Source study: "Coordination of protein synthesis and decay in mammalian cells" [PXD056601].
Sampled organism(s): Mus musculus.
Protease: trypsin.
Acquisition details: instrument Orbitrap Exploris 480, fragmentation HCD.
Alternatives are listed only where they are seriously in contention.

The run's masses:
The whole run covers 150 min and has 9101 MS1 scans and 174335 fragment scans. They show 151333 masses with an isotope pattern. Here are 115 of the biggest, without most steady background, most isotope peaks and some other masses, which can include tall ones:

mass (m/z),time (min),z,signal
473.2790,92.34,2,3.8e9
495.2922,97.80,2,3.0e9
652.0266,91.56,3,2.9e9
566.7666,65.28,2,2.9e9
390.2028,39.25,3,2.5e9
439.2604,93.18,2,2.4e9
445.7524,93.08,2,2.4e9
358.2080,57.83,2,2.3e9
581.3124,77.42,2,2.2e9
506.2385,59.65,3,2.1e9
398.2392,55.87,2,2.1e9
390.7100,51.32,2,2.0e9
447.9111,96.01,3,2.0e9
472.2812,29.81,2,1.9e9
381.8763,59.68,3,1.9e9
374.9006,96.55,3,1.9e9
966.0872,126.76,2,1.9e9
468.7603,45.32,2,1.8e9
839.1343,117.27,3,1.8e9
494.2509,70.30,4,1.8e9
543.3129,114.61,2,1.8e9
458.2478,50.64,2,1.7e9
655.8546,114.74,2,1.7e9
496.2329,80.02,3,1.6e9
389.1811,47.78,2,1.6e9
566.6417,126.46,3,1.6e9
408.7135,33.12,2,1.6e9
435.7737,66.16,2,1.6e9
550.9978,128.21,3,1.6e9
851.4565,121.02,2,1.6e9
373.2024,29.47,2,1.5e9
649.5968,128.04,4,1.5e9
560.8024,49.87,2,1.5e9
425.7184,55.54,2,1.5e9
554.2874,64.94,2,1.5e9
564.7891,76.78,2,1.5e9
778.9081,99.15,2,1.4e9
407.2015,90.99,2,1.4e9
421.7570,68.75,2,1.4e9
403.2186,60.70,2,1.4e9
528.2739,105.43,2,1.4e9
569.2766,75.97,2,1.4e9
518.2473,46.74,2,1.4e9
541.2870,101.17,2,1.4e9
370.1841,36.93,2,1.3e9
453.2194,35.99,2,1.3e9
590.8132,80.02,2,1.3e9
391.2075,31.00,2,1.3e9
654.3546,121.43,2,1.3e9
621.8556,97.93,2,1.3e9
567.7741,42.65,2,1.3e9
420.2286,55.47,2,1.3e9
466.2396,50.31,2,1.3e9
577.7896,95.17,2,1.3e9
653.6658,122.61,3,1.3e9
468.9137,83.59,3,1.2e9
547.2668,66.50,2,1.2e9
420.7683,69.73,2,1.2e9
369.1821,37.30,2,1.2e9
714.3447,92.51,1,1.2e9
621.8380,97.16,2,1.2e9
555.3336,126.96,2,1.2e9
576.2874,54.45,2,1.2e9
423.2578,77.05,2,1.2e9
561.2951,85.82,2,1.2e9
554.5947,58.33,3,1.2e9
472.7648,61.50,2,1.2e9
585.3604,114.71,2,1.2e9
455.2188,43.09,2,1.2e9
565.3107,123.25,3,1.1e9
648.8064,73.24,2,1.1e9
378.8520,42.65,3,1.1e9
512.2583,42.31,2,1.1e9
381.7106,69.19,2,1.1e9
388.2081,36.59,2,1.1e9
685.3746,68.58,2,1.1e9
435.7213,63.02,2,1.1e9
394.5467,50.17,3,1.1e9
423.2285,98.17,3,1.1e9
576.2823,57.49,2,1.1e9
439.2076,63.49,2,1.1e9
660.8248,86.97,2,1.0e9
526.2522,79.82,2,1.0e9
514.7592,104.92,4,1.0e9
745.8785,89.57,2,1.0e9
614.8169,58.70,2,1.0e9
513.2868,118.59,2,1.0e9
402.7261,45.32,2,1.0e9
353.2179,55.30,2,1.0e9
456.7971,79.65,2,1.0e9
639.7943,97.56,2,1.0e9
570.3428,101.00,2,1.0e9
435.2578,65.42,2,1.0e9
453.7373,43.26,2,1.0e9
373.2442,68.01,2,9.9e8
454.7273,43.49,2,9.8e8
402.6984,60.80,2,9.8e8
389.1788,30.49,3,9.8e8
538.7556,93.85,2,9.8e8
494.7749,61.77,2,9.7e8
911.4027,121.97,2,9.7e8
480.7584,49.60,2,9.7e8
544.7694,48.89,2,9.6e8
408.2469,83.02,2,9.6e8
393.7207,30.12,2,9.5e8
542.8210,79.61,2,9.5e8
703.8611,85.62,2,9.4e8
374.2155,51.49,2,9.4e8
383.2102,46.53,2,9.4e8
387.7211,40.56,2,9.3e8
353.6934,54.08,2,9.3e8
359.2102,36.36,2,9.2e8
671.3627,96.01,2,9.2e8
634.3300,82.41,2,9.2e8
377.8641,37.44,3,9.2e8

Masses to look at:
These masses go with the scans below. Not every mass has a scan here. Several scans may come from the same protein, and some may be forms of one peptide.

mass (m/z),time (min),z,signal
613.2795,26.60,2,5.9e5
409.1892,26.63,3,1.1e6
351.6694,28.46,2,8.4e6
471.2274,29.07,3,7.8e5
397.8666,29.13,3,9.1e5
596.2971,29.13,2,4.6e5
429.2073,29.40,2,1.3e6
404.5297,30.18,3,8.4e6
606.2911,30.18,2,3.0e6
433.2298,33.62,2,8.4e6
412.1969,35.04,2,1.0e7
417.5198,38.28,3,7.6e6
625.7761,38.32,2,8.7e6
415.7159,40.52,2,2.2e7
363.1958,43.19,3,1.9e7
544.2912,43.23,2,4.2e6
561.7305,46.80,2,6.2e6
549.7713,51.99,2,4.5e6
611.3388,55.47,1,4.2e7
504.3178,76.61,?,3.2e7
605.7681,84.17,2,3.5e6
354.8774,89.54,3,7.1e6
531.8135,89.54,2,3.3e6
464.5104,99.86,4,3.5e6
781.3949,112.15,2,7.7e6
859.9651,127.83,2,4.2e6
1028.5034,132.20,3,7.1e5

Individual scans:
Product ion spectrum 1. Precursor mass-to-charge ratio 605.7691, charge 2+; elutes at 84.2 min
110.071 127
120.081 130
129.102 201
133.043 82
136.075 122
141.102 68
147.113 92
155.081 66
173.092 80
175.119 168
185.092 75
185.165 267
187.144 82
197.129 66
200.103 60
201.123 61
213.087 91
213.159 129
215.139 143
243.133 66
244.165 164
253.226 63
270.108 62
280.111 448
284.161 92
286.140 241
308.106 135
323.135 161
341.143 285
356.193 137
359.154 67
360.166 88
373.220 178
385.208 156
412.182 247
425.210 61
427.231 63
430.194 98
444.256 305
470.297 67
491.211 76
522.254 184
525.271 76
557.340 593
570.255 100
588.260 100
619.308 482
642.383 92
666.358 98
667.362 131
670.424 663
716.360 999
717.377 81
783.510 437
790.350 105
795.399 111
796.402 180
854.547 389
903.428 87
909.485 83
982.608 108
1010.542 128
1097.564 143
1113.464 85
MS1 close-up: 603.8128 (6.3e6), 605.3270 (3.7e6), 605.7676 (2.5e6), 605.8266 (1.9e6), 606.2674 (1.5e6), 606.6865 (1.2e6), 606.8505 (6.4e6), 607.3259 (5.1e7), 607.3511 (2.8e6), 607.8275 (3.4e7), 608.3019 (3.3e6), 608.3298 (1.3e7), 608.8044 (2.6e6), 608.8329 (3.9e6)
Proposed sequence: unidentified

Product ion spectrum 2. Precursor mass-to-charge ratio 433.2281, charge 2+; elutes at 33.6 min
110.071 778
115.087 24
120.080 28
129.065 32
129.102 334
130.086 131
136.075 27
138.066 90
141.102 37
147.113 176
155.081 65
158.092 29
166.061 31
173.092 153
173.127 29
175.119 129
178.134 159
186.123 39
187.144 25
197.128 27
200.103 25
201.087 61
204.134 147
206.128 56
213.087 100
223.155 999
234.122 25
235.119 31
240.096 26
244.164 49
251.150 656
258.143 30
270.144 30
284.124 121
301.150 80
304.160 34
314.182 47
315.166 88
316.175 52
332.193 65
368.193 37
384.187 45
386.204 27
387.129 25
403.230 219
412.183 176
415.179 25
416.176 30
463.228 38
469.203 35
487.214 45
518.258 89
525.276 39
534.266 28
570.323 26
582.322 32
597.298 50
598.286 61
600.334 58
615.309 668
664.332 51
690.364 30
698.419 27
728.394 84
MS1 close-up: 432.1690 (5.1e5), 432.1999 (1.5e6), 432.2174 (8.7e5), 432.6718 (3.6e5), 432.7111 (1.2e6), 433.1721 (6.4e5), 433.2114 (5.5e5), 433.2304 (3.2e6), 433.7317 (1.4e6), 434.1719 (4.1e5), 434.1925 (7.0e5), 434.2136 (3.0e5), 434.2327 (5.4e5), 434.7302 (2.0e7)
Proposed sequence: HLPDAQGK
Probability: 0.99
Source protein: Zinc finger protein 830 (Znf830, Q8R1N0)
Peak annotations: 223.155 -> a2; 110.071 -> H immonium; 615.309 -> y6; 251.150 -> b2; 129.102 -> y1-H2O; 403.230 -> y4; 412.183 -> int PDAQ; 147.113 -> y1; 204.134 -> y2; 130.086 -> y1-NH3; 284.124 -> int PDA; 213.087 -> int PD; 518.258 -> y5; 315.166 -> y3-NH3; 728.394 -> y7; 332.193 -> y3; 598.286 -> y6-NH3; 597.298 -> y6-H2O; 314.182 -> y3-H2O; 186.123 -> y2-H2O; 463.228 -> b4; 469.203 -> int PDAQG; 534.266 -> b5; 386.204 -> y4-NH3; 200.103 -> int AQ

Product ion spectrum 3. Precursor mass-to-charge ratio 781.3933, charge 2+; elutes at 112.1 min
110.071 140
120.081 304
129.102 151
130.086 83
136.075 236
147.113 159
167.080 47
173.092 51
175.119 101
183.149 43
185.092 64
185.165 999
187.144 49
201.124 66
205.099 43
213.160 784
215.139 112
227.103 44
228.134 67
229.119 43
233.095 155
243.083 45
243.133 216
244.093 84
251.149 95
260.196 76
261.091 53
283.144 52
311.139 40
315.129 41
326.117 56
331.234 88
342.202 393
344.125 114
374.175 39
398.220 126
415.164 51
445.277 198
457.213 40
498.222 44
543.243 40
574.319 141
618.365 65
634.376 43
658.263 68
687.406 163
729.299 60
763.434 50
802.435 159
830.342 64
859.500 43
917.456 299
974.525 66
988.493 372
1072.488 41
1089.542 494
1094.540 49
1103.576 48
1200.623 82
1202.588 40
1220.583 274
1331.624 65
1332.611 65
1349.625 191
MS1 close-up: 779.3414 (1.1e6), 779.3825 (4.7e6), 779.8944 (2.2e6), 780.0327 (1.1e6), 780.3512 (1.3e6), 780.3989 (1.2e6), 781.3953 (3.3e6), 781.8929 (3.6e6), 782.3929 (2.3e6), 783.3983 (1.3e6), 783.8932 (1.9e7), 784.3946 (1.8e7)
Proposed sequence: VLEMTADDLENALK
Probability: 0.99
Source protein: UDP-glucuronosyltransferase 1A6 (Ugt1a6, Q64435) (or a close relative)
Peak annotations: 185.165 -> a2; 213.160 -> b2; 1089.542 -> y10; 342.202 -> b3; 988.493 -> y9; 917.456 -> y8; 1220.583 -> y11; 243.133 -> int LE; 445.277 -> y4; 1349.625 -> y12; 687.406 -> y6; 147.113 -> y1; 802.435 -> y7; 233.095 -> int MT; 129.102 -> y1-H2O; 574.319 -> y5; 215.139 -> int LE-CO; 331.234 -> y3; 244.093 -> int EN; 130.086 -> y1-NH3; 260.196 -> y2; 201.124 -> int DL-CO; 1331.624 -> y12-H2O; 261.091 -> int EM; 173.092 -> int TA; 205.099 -> int MT-CO; 229.119 -> int DL; 315.129 -> int ENA; 374.175 -> int LEM

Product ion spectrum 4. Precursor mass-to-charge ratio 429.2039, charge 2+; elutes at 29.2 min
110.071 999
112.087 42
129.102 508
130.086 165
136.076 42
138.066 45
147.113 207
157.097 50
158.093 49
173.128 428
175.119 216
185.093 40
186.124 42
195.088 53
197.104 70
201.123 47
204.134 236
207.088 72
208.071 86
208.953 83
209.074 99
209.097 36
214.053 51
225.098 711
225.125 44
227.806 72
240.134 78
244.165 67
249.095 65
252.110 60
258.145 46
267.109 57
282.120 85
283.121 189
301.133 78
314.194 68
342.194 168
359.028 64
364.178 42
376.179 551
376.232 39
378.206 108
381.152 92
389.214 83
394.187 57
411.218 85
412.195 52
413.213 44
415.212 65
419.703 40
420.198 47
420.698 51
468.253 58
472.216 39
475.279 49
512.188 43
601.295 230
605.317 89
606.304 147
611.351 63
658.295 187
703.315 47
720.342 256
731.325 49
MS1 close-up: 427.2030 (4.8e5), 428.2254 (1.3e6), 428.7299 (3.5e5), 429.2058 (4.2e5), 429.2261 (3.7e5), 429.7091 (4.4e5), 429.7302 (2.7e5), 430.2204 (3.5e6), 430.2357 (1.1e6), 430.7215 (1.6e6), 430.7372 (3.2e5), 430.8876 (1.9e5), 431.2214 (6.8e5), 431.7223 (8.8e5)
Proposed sequence: HNMVNSR
Probability: 0.90
Source protein: Sulfhydryl oxidase 2 (Qsox2, Q3TMX7)
Peak annotations: 110.071 -> H immonium; 720.342 -> y6; 175.119 -> y1; 606.304 -> y5; 252.110 -> b2; 420.698 -> prec-NH3++; 158.093 -> y1-NH3; 420.198 -> prec-H2O++; 703.315 -> y6-NH3; 112.087 -> R-NH3 immonium

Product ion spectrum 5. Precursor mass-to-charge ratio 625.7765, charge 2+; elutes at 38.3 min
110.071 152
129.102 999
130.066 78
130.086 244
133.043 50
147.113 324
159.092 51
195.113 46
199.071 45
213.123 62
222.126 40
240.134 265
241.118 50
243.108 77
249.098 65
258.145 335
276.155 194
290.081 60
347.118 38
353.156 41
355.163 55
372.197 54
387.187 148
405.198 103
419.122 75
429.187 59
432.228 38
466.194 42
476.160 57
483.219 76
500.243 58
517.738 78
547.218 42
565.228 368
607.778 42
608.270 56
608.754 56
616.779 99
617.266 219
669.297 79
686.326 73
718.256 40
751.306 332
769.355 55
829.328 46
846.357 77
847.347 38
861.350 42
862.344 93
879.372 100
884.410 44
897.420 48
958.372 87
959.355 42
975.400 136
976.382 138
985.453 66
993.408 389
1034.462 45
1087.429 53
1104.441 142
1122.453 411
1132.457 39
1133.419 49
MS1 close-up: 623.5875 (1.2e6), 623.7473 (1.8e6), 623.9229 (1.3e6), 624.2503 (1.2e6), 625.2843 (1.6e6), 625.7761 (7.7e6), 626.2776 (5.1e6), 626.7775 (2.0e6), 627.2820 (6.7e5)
Proposed sequence: KENQWC[Carbamidomethyl]EEK
Probability: 0.99
Source protein: S-phase kinase-associated protein 1 (Skp1, Q9WTX5)
Peak annotations: 129.102 -> y1-H2O; 1122.453 -> y8; 993.408 -> y7; 565.228 -> y4; 258.145 -> b2; 751.306 -> y5; 147.113 -> y1; 240.134 -> b2-H2O; 130.086 -> y1-NH3; 617.266 -> prec-NH3++; 276.155 -> y2; 387.187 -> y3-H2O; 1104.441 -> b8; 976.382 -> y7-NH3; 975.400 -> b7; 405.198 -> y3; 879.372 -> y6; 862.344 -> y6-NH3; 958.372 -> b7-NH3; 669.297 -> b5-NH3; 846.357 -> b6; 243.108 -> int NQ; 483.219 -> b4-NH3; 419.122 -> int C[Carbamidomethyl]EE; 686.326 -> b5; 290.081 -> int C[Carbamidomethyl]E; 429.187 -> int NQW; 500.243 -> b4; 476.160 -> int WC[Carbamidomethyl]E; 355.163 -> b3-NH3; 159.092 -> W immonium; 241.118 -> b2-NH3; 133.043 -> C(cam) immonium; 829.328 -> b6-NH3; 547.218 -> y4-H2O; 861.350 -> y6-H2O; 347.118 -> int WC[Carbamidomethyl]

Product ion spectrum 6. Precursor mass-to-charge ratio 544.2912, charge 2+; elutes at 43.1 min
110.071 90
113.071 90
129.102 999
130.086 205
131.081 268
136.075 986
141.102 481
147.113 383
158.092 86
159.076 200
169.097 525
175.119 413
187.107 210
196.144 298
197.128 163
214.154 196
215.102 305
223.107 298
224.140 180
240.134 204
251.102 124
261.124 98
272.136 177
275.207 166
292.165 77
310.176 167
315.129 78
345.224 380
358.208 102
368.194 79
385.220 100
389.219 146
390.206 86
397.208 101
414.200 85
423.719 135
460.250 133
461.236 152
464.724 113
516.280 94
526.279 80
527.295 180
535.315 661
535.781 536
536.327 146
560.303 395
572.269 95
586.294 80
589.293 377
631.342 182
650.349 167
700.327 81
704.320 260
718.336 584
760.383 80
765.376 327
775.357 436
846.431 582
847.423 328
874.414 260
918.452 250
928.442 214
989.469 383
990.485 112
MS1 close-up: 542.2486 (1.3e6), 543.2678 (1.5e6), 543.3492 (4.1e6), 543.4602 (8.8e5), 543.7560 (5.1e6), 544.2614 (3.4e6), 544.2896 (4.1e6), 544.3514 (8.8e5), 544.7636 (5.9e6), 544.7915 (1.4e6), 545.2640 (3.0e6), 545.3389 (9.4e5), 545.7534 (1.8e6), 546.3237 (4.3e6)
Proposed sequence: QLKEEDGLR
Probability: 0.99
Source protein: Vesicle-associated membrane protein-associated protein B (Vapb, Q9QY76)
Peak annotations: 718.336 -> y6; 846.431 -> y7; 535.781 -> prec-NH3++; 175.119 -> y1; 345.224 -> y3; 589.293 -> y5; 214.154 -> a2; 224.140 -> b2-H2O; 423.719 -> y7++; 460.250 -> y4; 572.269 -> y5-NH3; 158.092 -> y1-NH3; 700.327 -> y6-H2O

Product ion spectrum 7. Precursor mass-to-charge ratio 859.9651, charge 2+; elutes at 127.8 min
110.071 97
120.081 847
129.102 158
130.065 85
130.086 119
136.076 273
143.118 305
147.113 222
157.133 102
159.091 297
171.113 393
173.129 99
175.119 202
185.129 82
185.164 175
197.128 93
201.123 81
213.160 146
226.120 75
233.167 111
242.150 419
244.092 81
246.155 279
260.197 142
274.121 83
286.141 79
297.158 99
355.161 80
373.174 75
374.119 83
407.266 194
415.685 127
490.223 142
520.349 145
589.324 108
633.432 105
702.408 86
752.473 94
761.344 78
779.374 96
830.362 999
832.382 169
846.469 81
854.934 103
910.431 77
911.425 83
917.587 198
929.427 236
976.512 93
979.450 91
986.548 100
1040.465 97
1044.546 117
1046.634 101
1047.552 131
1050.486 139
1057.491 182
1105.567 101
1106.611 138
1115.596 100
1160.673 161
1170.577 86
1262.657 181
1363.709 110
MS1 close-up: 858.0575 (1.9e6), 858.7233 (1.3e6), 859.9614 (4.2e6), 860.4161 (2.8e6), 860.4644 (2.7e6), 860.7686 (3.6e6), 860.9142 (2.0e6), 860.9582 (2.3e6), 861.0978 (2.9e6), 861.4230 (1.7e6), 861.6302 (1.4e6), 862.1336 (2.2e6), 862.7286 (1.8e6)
Proposed sequence: GLDSWNEGQVLLFLK
Probability: 0.90
Source protein: Sulfhydryl oxidase 2 (Qsox2, Q3TMX7)
Peak annotations: 120.081 -> F immonium; 171.113 -> b2; 143.118 -> a2; 159.091 -> W immonium; 147.113 -> y1; 917.587 -> y8; 407.266 -> y3; 1160.673 -> y10; 129.102 -> y1-H2O; 520.349 -> y4; 260.197 -> y2; 130.086 -> y1-NH3; 633.432 -> y5; 1046.634 -> y9; 355.161 -> b4-H2O; 286.141 -> b3; 373.174 -> b4
Likely also present: VAALTFEANVLAELEK (2+, m/z 859.47): 242.150 -> b3; 589.324 -> y5; 702.408 -> y6; 986.548 -> y9; 1115.596 -> y10; 1262.657 -> y11; 1363.709 -> y12

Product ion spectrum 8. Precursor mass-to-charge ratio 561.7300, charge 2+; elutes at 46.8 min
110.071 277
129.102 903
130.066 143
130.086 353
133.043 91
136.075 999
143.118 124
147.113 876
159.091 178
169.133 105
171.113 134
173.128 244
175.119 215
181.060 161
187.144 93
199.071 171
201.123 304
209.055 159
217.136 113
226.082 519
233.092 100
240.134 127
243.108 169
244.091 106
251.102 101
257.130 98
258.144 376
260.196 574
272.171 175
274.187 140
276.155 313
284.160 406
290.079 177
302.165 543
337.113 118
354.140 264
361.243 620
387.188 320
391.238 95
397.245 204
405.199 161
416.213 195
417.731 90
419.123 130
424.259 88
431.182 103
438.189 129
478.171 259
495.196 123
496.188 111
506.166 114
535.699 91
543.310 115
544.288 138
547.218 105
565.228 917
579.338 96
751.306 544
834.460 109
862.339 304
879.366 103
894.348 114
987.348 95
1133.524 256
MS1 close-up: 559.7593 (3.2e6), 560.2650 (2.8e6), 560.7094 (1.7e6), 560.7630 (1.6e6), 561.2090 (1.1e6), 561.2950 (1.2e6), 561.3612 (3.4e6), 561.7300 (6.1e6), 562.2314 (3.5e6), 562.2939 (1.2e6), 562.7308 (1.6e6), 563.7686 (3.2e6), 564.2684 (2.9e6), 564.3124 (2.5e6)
Relative to scan 5, the neutral mass is about 128.09 Da lighter. Recurring here: scan 5's y1, y2, y3, y4, y5 and y6.
Proposed sequence: ENQWC[Carbamidomethyl]EEK
Probability: 0.99
Source protein: S-phase kinase-associated protein 1 (Skp1, Q9WTX5)
Peak annotations: 565.228 -> y4; 129.102 -> y1-H2O; 147.113 -> y1; 751.306 -> y5; 226.082 -> b2-H2O; 258.144 -> y2-H2O; 130.086 -> y1-NH3; 387.188 -> y3-H2O; 276.155 -> y2; 862.339 -> y6-NH3; 354.140 -> b3-H2O; 159.091 -> W immonium; 405.199 -> y3; 419.123 -> int C[Carbamidomethyl]EE; 244.091 -> b2; 547.218 -> y4-H2O; 431.182 -> y6-H2O++; 879.366 -> y6; 133.043 -> C(cam) immonium

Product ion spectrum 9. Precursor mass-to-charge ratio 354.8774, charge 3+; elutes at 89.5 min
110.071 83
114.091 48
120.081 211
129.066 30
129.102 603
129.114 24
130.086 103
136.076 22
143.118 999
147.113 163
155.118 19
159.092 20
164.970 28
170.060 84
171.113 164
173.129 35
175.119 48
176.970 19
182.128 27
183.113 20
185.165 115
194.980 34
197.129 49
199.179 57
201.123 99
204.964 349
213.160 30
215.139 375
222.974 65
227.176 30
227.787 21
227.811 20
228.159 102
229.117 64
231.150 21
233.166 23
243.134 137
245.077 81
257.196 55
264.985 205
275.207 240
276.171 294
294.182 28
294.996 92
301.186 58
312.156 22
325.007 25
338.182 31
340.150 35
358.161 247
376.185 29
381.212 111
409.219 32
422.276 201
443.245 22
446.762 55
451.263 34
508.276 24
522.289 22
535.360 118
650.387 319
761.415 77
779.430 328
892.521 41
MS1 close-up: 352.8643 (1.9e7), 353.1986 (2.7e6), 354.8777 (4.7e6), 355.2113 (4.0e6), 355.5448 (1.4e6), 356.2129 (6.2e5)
Proposed sequence: AVLEDIFKK
Probability: 0.99
Source protein: Peptidyl-prolyl cis-trans isomerase FKBP7 (Fkbp7, O54998)
Peak annotations: 143.118 -> a2; 129.102 -> y1-H2O; 215.139 -> int LE-CO; 779.430 -> y6; 650.387 -> y5; 276.171 -> int FK; 358.161 -> int LED; 275.207 -> y2; 120.081 -> F immonium; 422.276 -> y3; 171.113 -> b2; 147.113 -> y1; 243.134 -> int LE; 535.360 -> y4; 185.165 -> int VL-CO; 381.212 -> y6-H2O++; 130.086 -> y1-NH3; 201.123 -> int DI-CO; 245.077 -> int ED; 761.415 -> y6-H2O; 229.117 -> int DI; 446.762 -> y7++; 257.196 -> y2-H2O; 892.521 -> y7; 340.150 -> int LED-H2O; 213.160 -> int VL; 376.185 -> int DIF

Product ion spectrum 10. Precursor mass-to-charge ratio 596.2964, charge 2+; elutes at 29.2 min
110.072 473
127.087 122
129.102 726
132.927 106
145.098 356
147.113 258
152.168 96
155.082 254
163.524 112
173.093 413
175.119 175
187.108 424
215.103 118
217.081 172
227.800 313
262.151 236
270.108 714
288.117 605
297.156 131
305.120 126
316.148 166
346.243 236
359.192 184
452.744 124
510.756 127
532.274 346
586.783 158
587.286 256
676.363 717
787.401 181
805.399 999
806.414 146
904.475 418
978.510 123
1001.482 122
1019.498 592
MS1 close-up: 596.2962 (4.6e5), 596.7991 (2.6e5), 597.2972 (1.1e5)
Proposed sequence: ATDVESQDAKK
Probability: 0.99
Source protein: Zinc finger protein 830 (Znf830, Q8R1N0)
Peak annotations: 805.399 -> y7; 129.102 -> y1-H2O; 676.363 -> y6; 270.108 -> b3-H2O; 288.117 -> b3; 1019.498 -> y9; 187.108 -> int DV-CO; 904.475 -> y8; 173.093 -> b2; 145.098 -> a2; 147.113 -> y1; 587.286 -> prec-H2O++; 155.082 -> b2-H2O; 346.243 -> y3; 787.401 -> y7-H2O; 217.081 -> int TD; 316.148 -> int TDV; 452.744 -> y8++; 1001.482 -> y9-H2O; 215.103 -> int DV

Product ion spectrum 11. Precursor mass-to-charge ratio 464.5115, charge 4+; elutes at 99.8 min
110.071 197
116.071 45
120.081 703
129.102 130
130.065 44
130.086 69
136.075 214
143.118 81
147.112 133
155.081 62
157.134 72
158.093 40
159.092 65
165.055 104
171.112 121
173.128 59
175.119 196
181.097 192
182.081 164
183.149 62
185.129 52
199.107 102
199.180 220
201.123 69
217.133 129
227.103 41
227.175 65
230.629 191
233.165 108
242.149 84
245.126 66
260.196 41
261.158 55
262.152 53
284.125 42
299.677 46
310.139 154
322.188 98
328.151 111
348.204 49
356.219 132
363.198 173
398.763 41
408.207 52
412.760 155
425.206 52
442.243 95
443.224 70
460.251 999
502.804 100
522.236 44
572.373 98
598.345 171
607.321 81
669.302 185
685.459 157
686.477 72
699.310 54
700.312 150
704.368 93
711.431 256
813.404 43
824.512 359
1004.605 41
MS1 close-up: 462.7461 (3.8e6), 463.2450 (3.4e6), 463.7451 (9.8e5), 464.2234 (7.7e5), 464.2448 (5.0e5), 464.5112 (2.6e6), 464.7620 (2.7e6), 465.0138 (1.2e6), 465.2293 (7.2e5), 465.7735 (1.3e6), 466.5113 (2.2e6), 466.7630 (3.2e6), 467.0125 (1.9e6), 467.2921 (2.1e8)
Proposed sequence: PLHLHIIPTEPFPTSR
Probability: 0.99
Source protein: RNA helicase aquarius (Aqr, Q8CFQ3)
Peak annotations: 460.251 -> y4; 120.081 -> F immonium; 824.512 -> b7; 711.431 -> b6; 199.180 -> int II-CO; 110.071 -> H immonium; 175.119 -> y1; 181.097 -> int PT-H2O; 230.629 -> y4++; 363.198 -> y3; 598.345 -> b5; 412.760 -> b7++; 310.139 -> int PTE-H2O; 356.219 -> b6++; 171.112 -> int PT-CO; 328.151 -> int PTE; 199.107 -> int PT; 502.804 -> b9-H2O++; 442.243 -> y4-H2O; 704.368 -> y6; 607.321 -> y5; 443.224 -> y4-NH3; 245.126 -> y2-NH3; 227.175 -> int II; 183.149 -> a2; 262.152 -> y2; 425.206 -> int PTEP; 408.207 -> y7-H2O++; 348.204 -> b3; 299.677 -> b5++; 227.103 -> int EP; 1004.605 -> b9-H2O; 158.093 -> y1-NH3

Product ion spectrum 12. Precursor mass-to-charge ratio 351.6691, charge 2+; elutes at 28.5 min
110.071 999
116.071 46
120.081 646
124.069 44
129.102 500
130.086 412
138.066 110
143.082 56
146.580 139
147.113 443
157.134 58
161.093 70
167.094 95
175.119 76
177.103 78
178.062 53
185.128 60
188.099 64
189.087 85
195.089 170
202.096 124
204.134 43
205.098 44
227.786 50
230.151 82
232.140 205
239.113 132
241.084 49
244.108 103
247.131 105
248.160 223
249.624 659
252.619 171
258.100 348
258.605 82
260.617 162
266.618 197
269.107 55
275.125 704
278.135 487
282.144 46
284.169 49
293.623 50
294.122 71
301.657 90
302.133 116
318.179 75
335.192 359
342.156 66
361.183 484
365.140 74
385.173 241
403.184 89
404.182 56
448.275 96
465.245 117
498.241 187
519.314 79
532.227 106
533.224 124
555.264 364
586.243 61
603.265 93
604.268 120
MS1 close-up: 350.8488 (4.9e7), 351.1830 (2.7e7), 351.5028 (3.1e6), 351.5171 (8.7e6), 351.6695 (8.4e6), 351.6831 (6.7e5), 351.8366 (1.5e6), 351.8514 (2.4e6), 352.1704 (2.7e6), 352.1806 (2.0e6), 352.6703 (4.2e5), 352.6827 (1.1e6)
Proposed sequence: no confident match
Some peaks fit a peptide that may have been co-isolated: HHQEALSTK (3+, m/z 350.85): 147.113 -> y1; 248.160 -> y2; 275.125 -> b2; 335.192 -> y3; 403.184 -> b3; 448.275 -> y4; 519.314 -> y5; 532.227 -> b4; 603.265 -> b5

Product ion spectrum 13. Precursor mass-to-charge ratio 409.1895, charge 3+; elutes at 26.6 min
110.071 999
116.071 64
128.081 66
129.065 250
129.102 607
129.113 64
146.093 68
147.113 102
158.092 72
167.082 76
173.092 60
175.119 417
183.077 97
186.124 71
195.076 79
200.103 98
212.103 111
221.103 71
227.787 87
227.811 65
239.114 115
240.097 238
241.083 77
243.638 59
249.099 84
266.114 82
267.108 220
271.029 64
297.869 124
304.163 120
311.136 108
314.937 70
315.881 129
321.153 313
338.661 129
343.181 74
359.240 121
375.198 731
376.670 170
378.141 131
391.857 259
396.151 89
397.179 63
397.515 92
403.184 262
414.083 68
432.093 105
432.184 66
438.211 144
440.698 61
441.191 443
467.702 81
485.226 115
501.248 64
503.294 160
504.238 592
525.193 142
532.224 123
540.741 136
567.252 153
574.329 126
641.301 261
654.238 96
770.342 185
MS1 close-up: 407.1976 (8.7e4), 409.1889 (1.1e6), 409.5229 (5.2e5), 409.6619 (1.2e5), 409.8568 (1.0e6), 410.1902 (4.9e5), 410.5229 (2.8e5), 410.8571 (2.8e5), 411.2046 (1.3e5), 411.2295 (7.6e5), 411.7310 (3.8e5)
Proposed sequence: QQAQEHEAER
Probability: 0.99
Source protein: Rab GTPase-binding effector protein 2 (Rabep2, Q91WG2)
Peak annotations: 110.071 -> H immonium; 375.198 -> y3; 504.238 -> y4; 441.191 -> y7-NH3++; 175.119 -> y1; 321.153 -> y5++; 403.184 -> prec-H2O+++; 641.301 -> y5; 240.097 -> b2-NH3; 770.342 -> y6; 376.670 -> y6-H2O++; 567.252 -> b5-H2O; 438.211 -> b4-H2O; 540.741 -> y9-NH3++; 304.163 -> y2; 239.114 -> b2-H2O; 485.226 -> y8++; 311.136 -> b3-NH3; 200.103 -> int QA; 158.092 -> y1-NH3; 129.113 -> R immonium; 440.698 -> y7-H2O++
Likely also present: HEEEEAKAER (3+, m/z 409.86): 267.108 -> b2; 396.151 -> b3; 503.294 -> y4; 525.193 -> b4; 574.329 -> y5; 654.238 -> b5

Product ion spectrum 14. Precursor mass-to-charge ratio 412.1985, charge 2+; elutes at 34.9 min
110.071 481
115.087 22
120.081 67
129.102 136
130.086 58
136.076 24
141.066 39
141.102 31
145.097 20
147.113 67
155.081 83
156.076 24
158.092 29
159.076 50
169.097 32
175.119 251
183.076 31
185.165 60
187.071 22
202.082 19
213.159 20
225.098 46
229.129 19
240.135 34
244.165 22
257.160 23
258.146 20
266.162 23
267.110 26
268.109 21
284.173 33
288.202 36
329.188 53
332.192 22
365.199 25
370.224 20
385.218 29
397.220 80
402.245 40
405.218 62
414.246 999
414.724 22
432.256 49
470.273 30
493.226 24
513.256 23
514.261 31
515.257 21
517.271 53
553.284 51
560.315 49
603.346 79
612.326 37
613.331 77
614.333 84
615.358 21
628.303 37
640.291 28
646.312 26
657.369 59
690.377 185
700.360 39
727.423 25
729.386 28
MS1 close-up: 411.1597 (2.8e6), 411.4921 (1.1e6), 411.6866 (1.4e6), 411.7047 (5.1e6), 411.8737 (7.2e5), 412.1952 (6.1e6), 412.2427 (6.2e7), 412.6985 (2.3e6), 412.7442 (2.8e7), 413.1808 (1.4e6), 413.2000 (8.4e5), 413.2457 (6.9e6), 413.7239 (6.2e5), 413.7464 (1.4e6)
Proposed sequence: unidentified

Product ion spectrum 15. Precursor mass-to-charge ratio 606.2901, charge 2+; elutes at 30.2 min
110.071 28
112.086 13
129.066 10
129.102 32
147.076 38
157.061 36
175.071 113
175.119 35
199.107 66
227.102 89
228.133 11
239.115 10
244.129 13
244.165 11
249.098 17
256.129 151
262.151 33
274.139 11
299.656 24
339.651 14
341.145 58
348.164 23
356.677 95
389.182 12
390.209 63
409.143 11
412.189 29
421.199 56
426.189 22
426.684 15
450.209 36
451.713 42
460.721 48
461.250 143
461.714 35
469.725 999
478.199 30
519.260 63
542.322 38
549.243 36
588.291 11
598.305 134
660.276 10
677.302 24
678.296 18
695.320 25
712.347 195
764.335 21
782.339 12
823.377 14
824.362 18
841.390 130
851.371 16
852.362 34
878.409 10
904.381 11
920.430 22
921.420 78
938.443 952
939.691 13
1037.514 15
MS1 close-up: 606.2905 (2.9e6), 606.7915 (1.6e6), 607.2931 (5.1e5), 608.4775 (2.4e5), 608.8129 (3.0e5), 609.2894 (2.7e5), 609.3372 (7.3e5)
Proposed sequence: SSVPENHAQSR
Probability: 0.99
Source protein: Serine/arginine repetitive matrix protein 2 (Srrm2, Q8BTI8)
Peak annotations: 469.725 -> y8++; 938.443 -> y8; 712.347 -> y6; 256.129 -> b3-H2O; 461.250 -> y4; 598.305 -> y5; 841.390 -> y7; 175.071 -> b2; 356.677 -> y6++; 227.102 -> int PE; 921.420 -> y8-NH3; 199.107 -> int PE-CO; 519.260 -> y9++; 390.209 -> y3; 341.145 -> int PEN; 421.199 -> y7++; 460.721 -> y8-H2O++; 147.076 -> a2; 549.243 -> int PENHA; 157.061 -> b2-H2O; 175.119 -> y1; 262.151 -> y2; 412.189 -> y7-H2O++; 110.071 -> H immonium; 695.320 -> y6-NH3; 299.656 -> y5++; 677.302 -> int PENHAQ; 348.164 -> y6-NH3++; 920.430 -> y8-H2O; 824.362 -> y7-NH3; 1037.514 -> y9; 823.377 -> y7-H2O; 112.086 -> R-NH3 immonium; 274.139 -> b3

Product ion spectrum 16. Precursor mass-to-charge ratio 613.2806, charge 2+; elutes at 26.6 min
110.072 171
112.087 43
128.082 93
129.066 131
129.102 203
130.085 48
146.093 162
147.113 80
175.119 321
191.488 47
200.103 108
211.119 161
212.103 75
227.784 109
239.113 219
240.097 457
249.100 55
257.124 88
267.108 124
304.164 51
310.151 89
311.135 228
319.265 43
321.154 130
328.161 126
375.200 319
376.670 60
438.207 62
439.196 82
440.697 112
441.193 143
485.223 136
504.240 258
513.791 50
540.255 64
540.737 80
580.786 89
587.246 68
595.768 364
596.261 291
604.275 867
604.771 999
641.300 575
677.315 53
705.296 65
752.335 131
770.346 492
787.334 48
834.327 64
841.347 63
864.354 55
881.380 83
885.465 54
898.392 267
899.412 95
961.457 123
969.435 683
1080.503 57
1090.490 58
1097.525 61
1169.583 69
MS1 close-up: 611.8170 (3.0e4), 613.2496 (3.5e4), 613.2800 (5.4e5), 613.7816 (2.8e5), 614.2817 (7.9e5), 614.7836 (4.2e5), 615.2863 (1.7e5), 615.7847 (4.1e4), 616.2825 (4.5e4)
Same neutral mass as scan 13, at another charge and at about the same time. Shared peaks include that scan's y1, y2, y3, y4, y5, y5++, y6 and y8++.
Proposed sequence: QQAQEHEAER
Probability: 0.99
Source protein: Rab GTPase-binding effector protein 2 (Rabep2, Q91WG2)
Peak annotations: 604.771 -> prec-NH3++; 604.275 -> prec-H2O++; 969.435 -> y8; 641.300 -> y5; 770.346 -> y6; 240.097 -> b2-NH3; 175.119 -> y1; 375.200 -> y3; 898.392 -> y7; 504.240 -> y4; 311.135 -> b3-NH3; 239.113 -> b2-H2O; 110.072 -> H immonium; 441.193 -> y7-NH3++; 485.223 -> y8++; 752.335 -> y6-H2O; 321.154 -> y5++; 328.161 -> b3; 267.108 -> int EH; 440.697 -> y7-H2O++; 200.103 -> int QA; 310.151 -> b3-H2O; 257.124 -> b2; 881.380 -> y7-NH3; 439.196 -> b4-NH3; 540.737 -> y9-NH3++; 705.296 -> b6-NH3; 834.327 -> b7-NH3; 540.255 -> y9-H2O++; 438.207 -> b4-H2O; 376.670 -> y6-H2O++; 249.100 -> int EH-H2O; 304.164 -> y2; 112.087 -> R-NH3 immonium

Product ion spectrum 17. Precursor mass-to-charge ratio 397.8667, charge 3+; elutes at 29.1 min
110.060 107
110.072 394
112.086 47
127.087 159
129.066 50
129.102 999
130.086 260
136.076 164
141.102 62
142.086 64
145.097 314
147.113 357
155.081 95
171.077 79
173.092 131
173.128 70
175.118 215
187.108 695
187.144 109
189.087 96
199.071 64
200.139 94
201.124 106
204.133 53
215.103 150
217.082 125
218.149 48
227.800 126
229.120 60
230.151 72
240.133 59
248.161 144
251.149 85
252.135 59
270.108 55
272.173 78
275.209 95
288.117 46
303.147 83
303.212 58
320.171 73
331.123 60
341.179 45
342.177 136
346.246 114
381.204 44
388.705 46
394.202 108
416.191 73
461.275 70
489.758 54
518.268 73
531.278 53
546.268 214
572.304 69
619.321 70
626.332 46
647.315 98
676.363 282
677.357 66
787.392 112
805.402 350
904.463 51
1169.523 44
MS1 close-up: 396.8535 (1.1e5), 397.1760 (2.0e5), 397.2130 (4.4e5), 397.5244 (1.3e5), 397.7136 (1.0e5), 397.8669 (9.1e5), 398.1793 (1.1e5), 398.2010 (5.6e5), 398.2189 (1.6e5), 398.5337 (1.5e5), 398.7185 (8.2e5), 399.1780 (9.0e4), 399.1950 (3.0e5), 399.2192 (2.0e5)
The same neutral mass as scan 10, at another charge and at about the same time. Recurring here: scan 10's b2, b3, y1, y3, y6, y7 and y8.
Proposed sequence: ATDVESQDAKK
Probability: 0.99
Source protein: Zinc finger protein 830 (Znf830, Q8R1N0)
Peak annotations: 129.102 -> y1-H2O; 147.113 -> y1; 805.402 -> y7; 145.097 -> a2; 676.363 -> y6; 130.086 -> y1-NH3; 173.092 -> b2; 346.246 -> y3; 787.392 -> y7-H2O; 394.202 -> y7-H2O++; 275.209 -> y2; 155.081 -> b2-H2O; 461.275 -> y4; 572.304 -> y5-NH3; 331.123 -> int SQD; 270.108 -> b3-H2O; 904.463 -> y8; 288.117 -> b3

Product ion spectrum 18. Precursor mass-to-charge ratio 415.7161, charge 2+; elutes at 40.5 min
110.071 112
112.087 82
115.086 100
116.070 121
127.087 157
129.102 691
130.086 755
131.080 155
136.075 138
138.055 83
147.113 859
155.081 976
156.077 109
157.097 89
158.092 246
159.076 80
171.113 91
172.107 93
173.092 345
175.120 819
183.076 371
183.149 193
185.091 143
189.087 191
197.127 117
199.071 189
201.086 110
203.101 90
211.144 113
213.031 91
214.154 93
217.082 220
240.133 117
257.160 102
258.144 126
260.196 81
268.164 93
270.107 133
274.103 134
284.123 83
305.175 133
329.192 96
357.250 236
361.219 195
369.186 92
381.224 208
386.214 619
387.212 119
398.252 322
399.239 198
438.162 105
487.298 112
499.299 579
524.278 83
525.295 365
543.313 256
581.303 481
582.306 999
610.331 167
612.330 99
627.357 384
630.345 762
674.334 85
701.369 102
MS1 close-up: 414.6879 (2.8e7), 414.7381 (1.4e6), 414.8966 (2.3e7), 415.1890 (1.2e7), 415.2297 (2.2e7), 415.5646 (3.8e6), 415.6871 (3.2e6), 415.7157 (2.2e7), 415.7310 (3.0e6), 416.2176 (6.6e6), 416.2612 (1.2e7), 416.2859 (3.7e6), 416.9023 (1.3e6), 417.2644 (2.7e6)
Proposed sequence: EGSPLAEK
Probability: 0.50
Source protein: Polyglutamylase complex subunit TTLL1 (Ttll1, Q91V51), if the peptide is right
Peak annotations: 147.113 -> y1; 130.086 -> y1-NH3; 129.102 -> y1-H2O; 274.103 -> b3; 258.144 -> y2-H2O; 701.369 -> y7; 159.076 -> a2

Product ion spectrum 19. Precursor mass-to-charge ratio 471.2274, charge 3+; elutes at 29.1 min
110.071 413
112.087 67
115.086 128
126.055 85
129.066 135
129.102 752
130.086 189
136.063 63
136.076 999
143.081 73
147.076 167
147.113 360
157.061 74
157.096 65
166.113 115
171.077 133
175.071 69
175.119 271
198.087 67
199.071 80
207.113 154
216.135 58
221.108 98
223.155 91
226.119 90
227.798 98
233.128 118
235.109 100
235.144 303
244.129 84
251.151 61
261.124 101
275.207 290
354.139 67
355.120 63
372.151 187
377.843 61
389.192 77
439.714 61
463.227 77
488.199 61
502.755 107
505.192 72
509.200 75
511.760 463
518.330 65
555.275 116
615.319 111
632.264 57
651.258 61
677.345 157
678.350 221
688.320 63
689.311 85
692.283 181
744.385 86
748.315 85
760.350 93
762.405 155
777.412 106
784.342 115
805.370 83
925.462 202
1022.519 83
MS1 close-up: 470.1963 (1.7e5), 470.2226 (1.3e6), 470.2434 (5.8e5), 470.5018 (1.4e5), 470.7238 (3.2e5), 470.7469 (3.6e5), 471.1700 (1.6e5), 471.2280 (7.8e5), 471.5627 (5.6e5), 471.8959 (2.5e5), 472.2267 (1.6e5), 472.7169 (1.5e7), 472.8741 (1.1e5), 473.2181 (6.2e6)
Proposed sequence: QSSSPYEDKDKK
Probability: 0.99
Source protein: Serine/arginine repetitive matrix protein 2 (Srrm2, Q8BTI8)
Peak annotations: 136.076 -> Y immonium; 129.102 -> y1-H2O; 511.760 -> y8++; 147.113 -> y1; 275.207 -> y2; 925.462 -> y7; 130.086 -> y1-NH3; 372.151 -> b4-H2O; 762.405 -> y6; 555.275 -> y9++; 502.755 -> y8-H2O++; 744.385 -> y6-H2O; 748.315 -> int PYEDKD; 1022.519 -> y8; 199.071 -> b2-NH3; 505.192 -> int PYED; 198.087 -> b2-H2O; 518.330 -> y4; 488.199 -> int EDKD; 251.151 -> y4-NH3++; 632.264 -> b6-H2O

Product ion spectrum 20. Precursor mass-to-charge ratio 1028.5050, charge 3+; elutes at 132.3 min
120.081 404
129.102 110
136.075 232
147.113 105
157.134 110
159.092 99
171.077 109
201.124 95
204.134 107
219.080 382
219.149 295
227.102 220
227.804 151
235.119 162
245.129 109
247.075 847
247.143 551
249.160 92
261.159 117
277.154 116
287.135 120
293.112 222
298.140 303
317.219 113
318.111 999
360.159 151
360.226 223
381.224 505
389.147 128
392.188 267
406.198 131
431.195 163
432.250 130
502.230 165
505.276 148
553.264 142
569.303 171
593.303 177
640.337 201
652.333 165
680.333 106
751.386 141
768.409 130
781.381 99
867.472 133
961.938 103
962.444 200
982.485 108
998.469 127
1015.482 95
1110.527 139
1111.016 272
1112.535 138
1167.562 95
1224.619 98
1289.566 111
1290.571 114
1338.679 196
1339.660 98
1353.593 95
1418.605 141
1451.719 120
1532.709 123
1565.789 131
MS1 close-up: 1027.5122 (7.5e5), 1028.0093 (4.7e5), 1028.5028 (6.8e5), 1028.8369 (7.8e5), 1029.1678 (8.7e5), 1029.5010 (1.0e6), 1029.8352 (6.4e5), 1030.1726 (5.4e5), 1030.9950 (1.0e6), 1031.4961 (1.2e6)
Proposed sequence: VFLYEVLPEAPFFLEC[Carbamidomethyl]NSFTSPDPHK
Probability: 0.99
Source protein: Coronin-7 (Coro7, Q9D2V7)
Peak annotations: 247.143 -> b2; 381.224 -> y3; 120.081 -> F immonium; 298.140 -> int PEA; 219.149 -> a2; 136.075 -> Y immonium; 360.226 -> b3; 962.444 -> y16++ M+1; 593.303 -> y5; 652.333 -> b5; 505.276 -> b4-H2O; 553.264 -> int FLYE; 1418.605 -> y12; 406.198 -> int LYE; 998.469 -> y9-NH3; 1290.571 -> y11 M+1; 1289.566 -> y11; 129.102 -> y1-H2O; 680.333 -> y6; 147.113 -> y1; 961.938 -> y16++; 781.381 -> y7; 1015.482 -> y9

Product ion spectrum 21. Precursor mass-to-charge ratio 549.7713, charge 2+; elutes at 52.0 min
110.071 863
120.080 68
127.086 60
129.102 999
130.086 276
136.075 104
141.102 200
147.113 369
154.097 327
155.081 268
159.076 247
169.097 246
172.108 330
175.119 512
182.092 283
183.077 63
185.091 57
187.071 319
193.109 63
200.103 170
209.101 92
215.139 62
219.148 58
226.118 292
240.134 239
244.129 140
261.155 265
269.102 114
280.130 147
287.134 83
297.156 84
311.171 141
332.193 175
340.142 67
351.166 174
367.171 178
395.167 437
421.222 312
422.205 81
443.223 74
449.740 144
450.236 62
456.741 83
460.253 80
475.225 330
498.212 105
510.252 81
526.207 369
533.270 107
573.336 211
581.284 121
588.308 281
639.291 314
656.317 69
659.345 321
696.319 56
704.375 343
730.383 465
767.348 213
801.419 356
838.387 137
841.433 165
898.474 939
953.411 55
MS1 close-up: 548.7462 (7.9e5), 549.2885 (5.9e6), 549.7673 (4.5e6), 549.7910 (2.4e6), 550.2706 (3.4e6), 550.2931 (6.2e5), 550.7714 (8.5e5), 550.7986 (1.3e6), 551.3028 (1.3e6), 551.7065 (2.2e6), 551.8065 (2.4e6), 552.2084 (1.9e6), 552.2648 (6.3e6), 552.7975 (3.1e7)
Proposed sequence: DAAHMLQANK
Probability: 0.99
Source protein: Sperm-associated antigen 7 (Spag7, Q7TNE3)
Peak annotations: 129.102 -> y1-H2O; 110.071 -> H immonium; 395.167 -> b4; 147.113 -> y1; 526.207 -> b5; 704.375 -> y6; 187.071 -> b2; 639.291 -> b6; 421.222 -> y7++; 130.086 -> y1-NH3; 261.155 -> y2; 159.076 -> a2; 767.348 -> b7; 573.336 -> y5; 367.171 -> a4; 332.193 -> y3; 841.433 -> y7; 244.129 -> y2-NH3; 838.387 -> b8; 498.212 -> a5; 456.741 -> y8++; 510.252 -> int HMLQ; 460.253 -> y4; 443.223 -> y4-NH3; 340.142 -> int AHM
Likely also present: QAPAAALGQDR (2+, m/z 549.29): 175.119 -> y1; 200.103 -> b2; 297.156 -> b3; 475.225 -> y4; 588.308 -> y5; 659.345 -> y6; 730.383 -> y7; 801.419 -> y8; 898.474 -> y9

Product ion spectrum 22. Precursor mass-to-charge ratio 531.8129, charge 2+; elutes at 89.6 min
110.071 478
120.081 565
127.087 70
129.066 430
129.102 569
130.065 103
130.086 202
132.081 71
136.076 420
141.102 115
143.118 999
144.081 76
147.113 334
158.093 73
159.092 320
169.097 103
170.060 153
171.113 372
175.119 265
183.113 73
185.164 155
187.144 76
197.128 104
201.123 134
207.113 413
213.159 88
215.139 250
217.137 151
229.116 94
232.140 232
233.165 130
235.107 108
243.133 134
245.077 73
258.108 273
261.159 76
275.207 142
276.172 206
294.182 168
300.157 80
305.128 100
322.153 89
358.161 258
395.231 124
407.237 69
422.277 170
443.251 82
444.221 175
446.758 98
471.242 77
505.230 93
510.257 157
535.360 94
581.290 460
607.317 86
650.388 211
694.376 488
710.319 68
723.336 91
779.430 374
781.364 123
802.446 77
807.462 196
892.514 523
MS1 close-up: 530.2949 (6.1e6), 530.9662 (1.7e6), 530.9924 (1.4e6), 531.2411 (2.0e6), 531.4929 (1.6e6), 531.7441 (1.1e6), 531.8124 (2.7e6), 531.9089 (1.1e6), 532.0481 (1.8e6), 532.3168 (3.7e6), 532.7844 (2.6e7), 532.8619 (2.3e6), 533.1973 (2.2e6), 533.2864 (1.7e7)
Same neutral mass as scan 9, at another charge and at about the same time. Recurring here: that scan's y1, y2, y3, y4, y5, y6, y7 and y7++.
Proposed sequence: AVLEDIFKK
Probability: 0.99
Source protein: Peptidyl-prolyl cis-trans isomerase FKBP7 (Fkbp7, O54998)
Peak annotations: 143.118 -> a2; 129.102 -> y1-H2O; 120.081 -> F immonium; 892.514 -> y7; 779.430 -> y6; 171.113 -> b2; 147.113 -> y1; 358.161 -> int LED; 650.388 -> y5; 130.086 -> y1-NH3; 422.277 -> y3; 510.257 -> b5-H2O; 275.207 -> y2; 395.231 -> b4-H2O; 446.758 -> y7++; 535.360 -> y4; 505.230 -> int EDIF; 471.242 -> int LEDI
Likely also present: GAEILADTFK (2+, m/z 532.78): 129.066 -> b2; 258.108 -> b3; 294.182 -> y2; 581.290 -> y5; 694.376 -> y6; 807.462 -> y7

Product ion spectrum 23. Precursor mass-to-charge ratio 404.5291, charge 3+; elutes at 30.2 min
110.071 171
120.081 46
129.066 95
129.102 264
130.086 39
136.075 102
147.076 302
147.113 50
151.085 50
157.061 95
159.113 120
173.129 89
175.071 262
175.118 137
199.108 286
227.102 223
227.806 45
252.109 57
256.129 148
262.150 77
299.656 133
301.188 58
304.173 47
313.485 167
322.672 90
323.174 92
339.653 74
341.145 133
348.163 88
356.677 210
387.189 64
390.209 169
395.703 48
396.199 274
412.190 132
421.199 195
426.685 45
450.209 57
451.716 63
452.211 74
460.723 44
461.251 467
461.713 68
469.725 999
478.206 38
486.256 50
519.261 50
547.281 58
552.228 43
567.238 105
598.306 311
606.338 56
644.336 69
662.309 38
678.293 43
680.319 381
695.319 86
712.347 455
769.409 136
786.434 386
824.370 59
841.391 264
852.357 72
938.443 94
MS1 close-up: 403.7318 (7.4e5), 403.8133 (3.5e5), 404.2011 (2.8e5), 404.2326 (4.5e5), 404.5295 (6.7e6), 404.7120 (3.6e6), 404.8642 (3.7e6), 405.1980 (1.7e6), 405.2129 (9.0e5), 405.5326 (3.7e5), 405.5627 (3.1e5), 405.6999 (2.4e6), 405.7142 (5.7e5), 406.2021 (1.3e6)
The same neutral mass as scan 15, at another charge and at about the same time. The peaks in common include scan 15's y5++, y6, y6++, y7, y7++, y8, y8++ and y9++.
Proposed sequence: SSVPENHAQSR
Probability: 0.99
Source protein: Serine/arginine repetitive matrix protein 2 (Srrm2, Q8BTI8)
Peak annotations: 469.725 -> y8++; 461.251 -> y4; 712.347 -> y6; 598.306 -> y5; 147.076 -> a2; 199.108 -> int PE-CO; 841.391 -> y7; 175.071 -> b2; 227.102 -> int PE; 356.677 -> y6++; 421.199 -> y7++; 110.071 -> H immonium; 390.209 -> y3; 313.485 -> y8+++; 256.129 -> b3-H2O; 175.118 -> y1; 299.656 -> y5++; 341.145 -> int PEN; 412.190 -> y7-H2O++; 157.061 -> b2-H2O; 938.443 -> y8; 348.163 -> y6-NH3++; 695.319 -> y6-NH3; 262.150 -> y2; 824.370 -> y7-NH3; 252.109 -> int NH; 519.261 -> y9++; 460.723 -> y8-H2O++; 478.206 -> int PENH

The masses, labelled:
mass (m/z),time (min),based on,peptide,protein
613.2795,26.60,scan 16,QQAQEHEAER,Rabep2
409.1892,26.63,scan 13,QQAQEHEAER,Rabep2
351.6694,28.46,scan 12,not assigned,-
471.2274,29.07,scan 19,QSSSPYEDKDKK,Srrm2
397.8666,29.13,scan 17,ATDVESQDAKK,Znf830
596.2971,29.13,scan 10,ATDVESQDAKK,Znf830
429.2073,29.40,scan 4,HNMVNSR,Qsox2
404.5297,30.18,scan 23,SSVPENHAQSR,Srrm2
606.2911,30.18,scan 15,SSVPENHAQSR,Srrm2
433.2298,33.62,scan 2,HLPDAQGK,Znf830
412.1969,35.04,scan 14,not assigned,-
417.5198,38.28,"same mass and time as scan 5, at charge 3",KENQWC[Carbamidomethyl]EEK,Skp1
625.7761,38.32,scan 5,KENQWC[Carbamidomethyl]EEK,Skp1
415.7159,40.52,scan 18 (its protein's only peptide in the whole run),EGSPLAEK (uncertain),"Ttll1, if the peptide is right (rests on one peptide)"
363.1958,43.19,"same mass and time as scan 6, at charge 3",QLKEEDGLR,Vapb
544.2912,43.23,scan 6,QLKEEDGLR,Vapb
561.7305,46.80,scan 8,ENQWC[Carbamidomethyl]EEK,Skp1
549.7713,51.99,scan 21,DAAHMLQANK,Spag7
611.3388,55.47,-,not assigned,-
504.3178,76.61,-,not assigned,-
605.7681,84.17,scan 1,not assigned,-
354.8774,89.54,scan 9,AVLEDIFKK,Fkbp7
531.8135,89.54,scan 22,AVLEDIFKK,Fkbp7
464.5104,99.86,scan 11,PLHLHIIPTEPFPTSR,Aqr
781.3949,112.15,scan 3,VLEMTADDLENALK,Ugt1a6 (or a close relative)
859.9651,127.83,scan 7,GLDSWNEGQVLLFLK,Qsox2
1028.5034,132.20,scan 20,VFLYEVLPEAPFFLEC[Carbamidomethyl]NSFTSPDPHK,Coro7

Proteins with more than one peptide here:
- Scans 2, 10 and 17: 2 peptides of Zinc finger protein 830 (Znf830, Q8R1N0). These scans cover residues 105-115 and 174-181 of its 363 residues.
- Scans 4 and 7: 2 peptides of Sulfhydryl oxidase 2 (Qsox2, Q3TMX7). These scans cover residues 502-508 and 539-553 of its 692 residues.
- Scans 5 and 8: 2 peptides of S-phase kinase-associated protein 1 (Skp1, Q9WTX5). These scans cover residues 155-163 of its 163 residues.
- Scans 15, 19 and 23: 2 peptides of Serine/arginine repetitive matrix protein 2 (Srrm2, Q8BTI8). These scans cover residues 330-341 and 2122-2132 of its 2703 residues.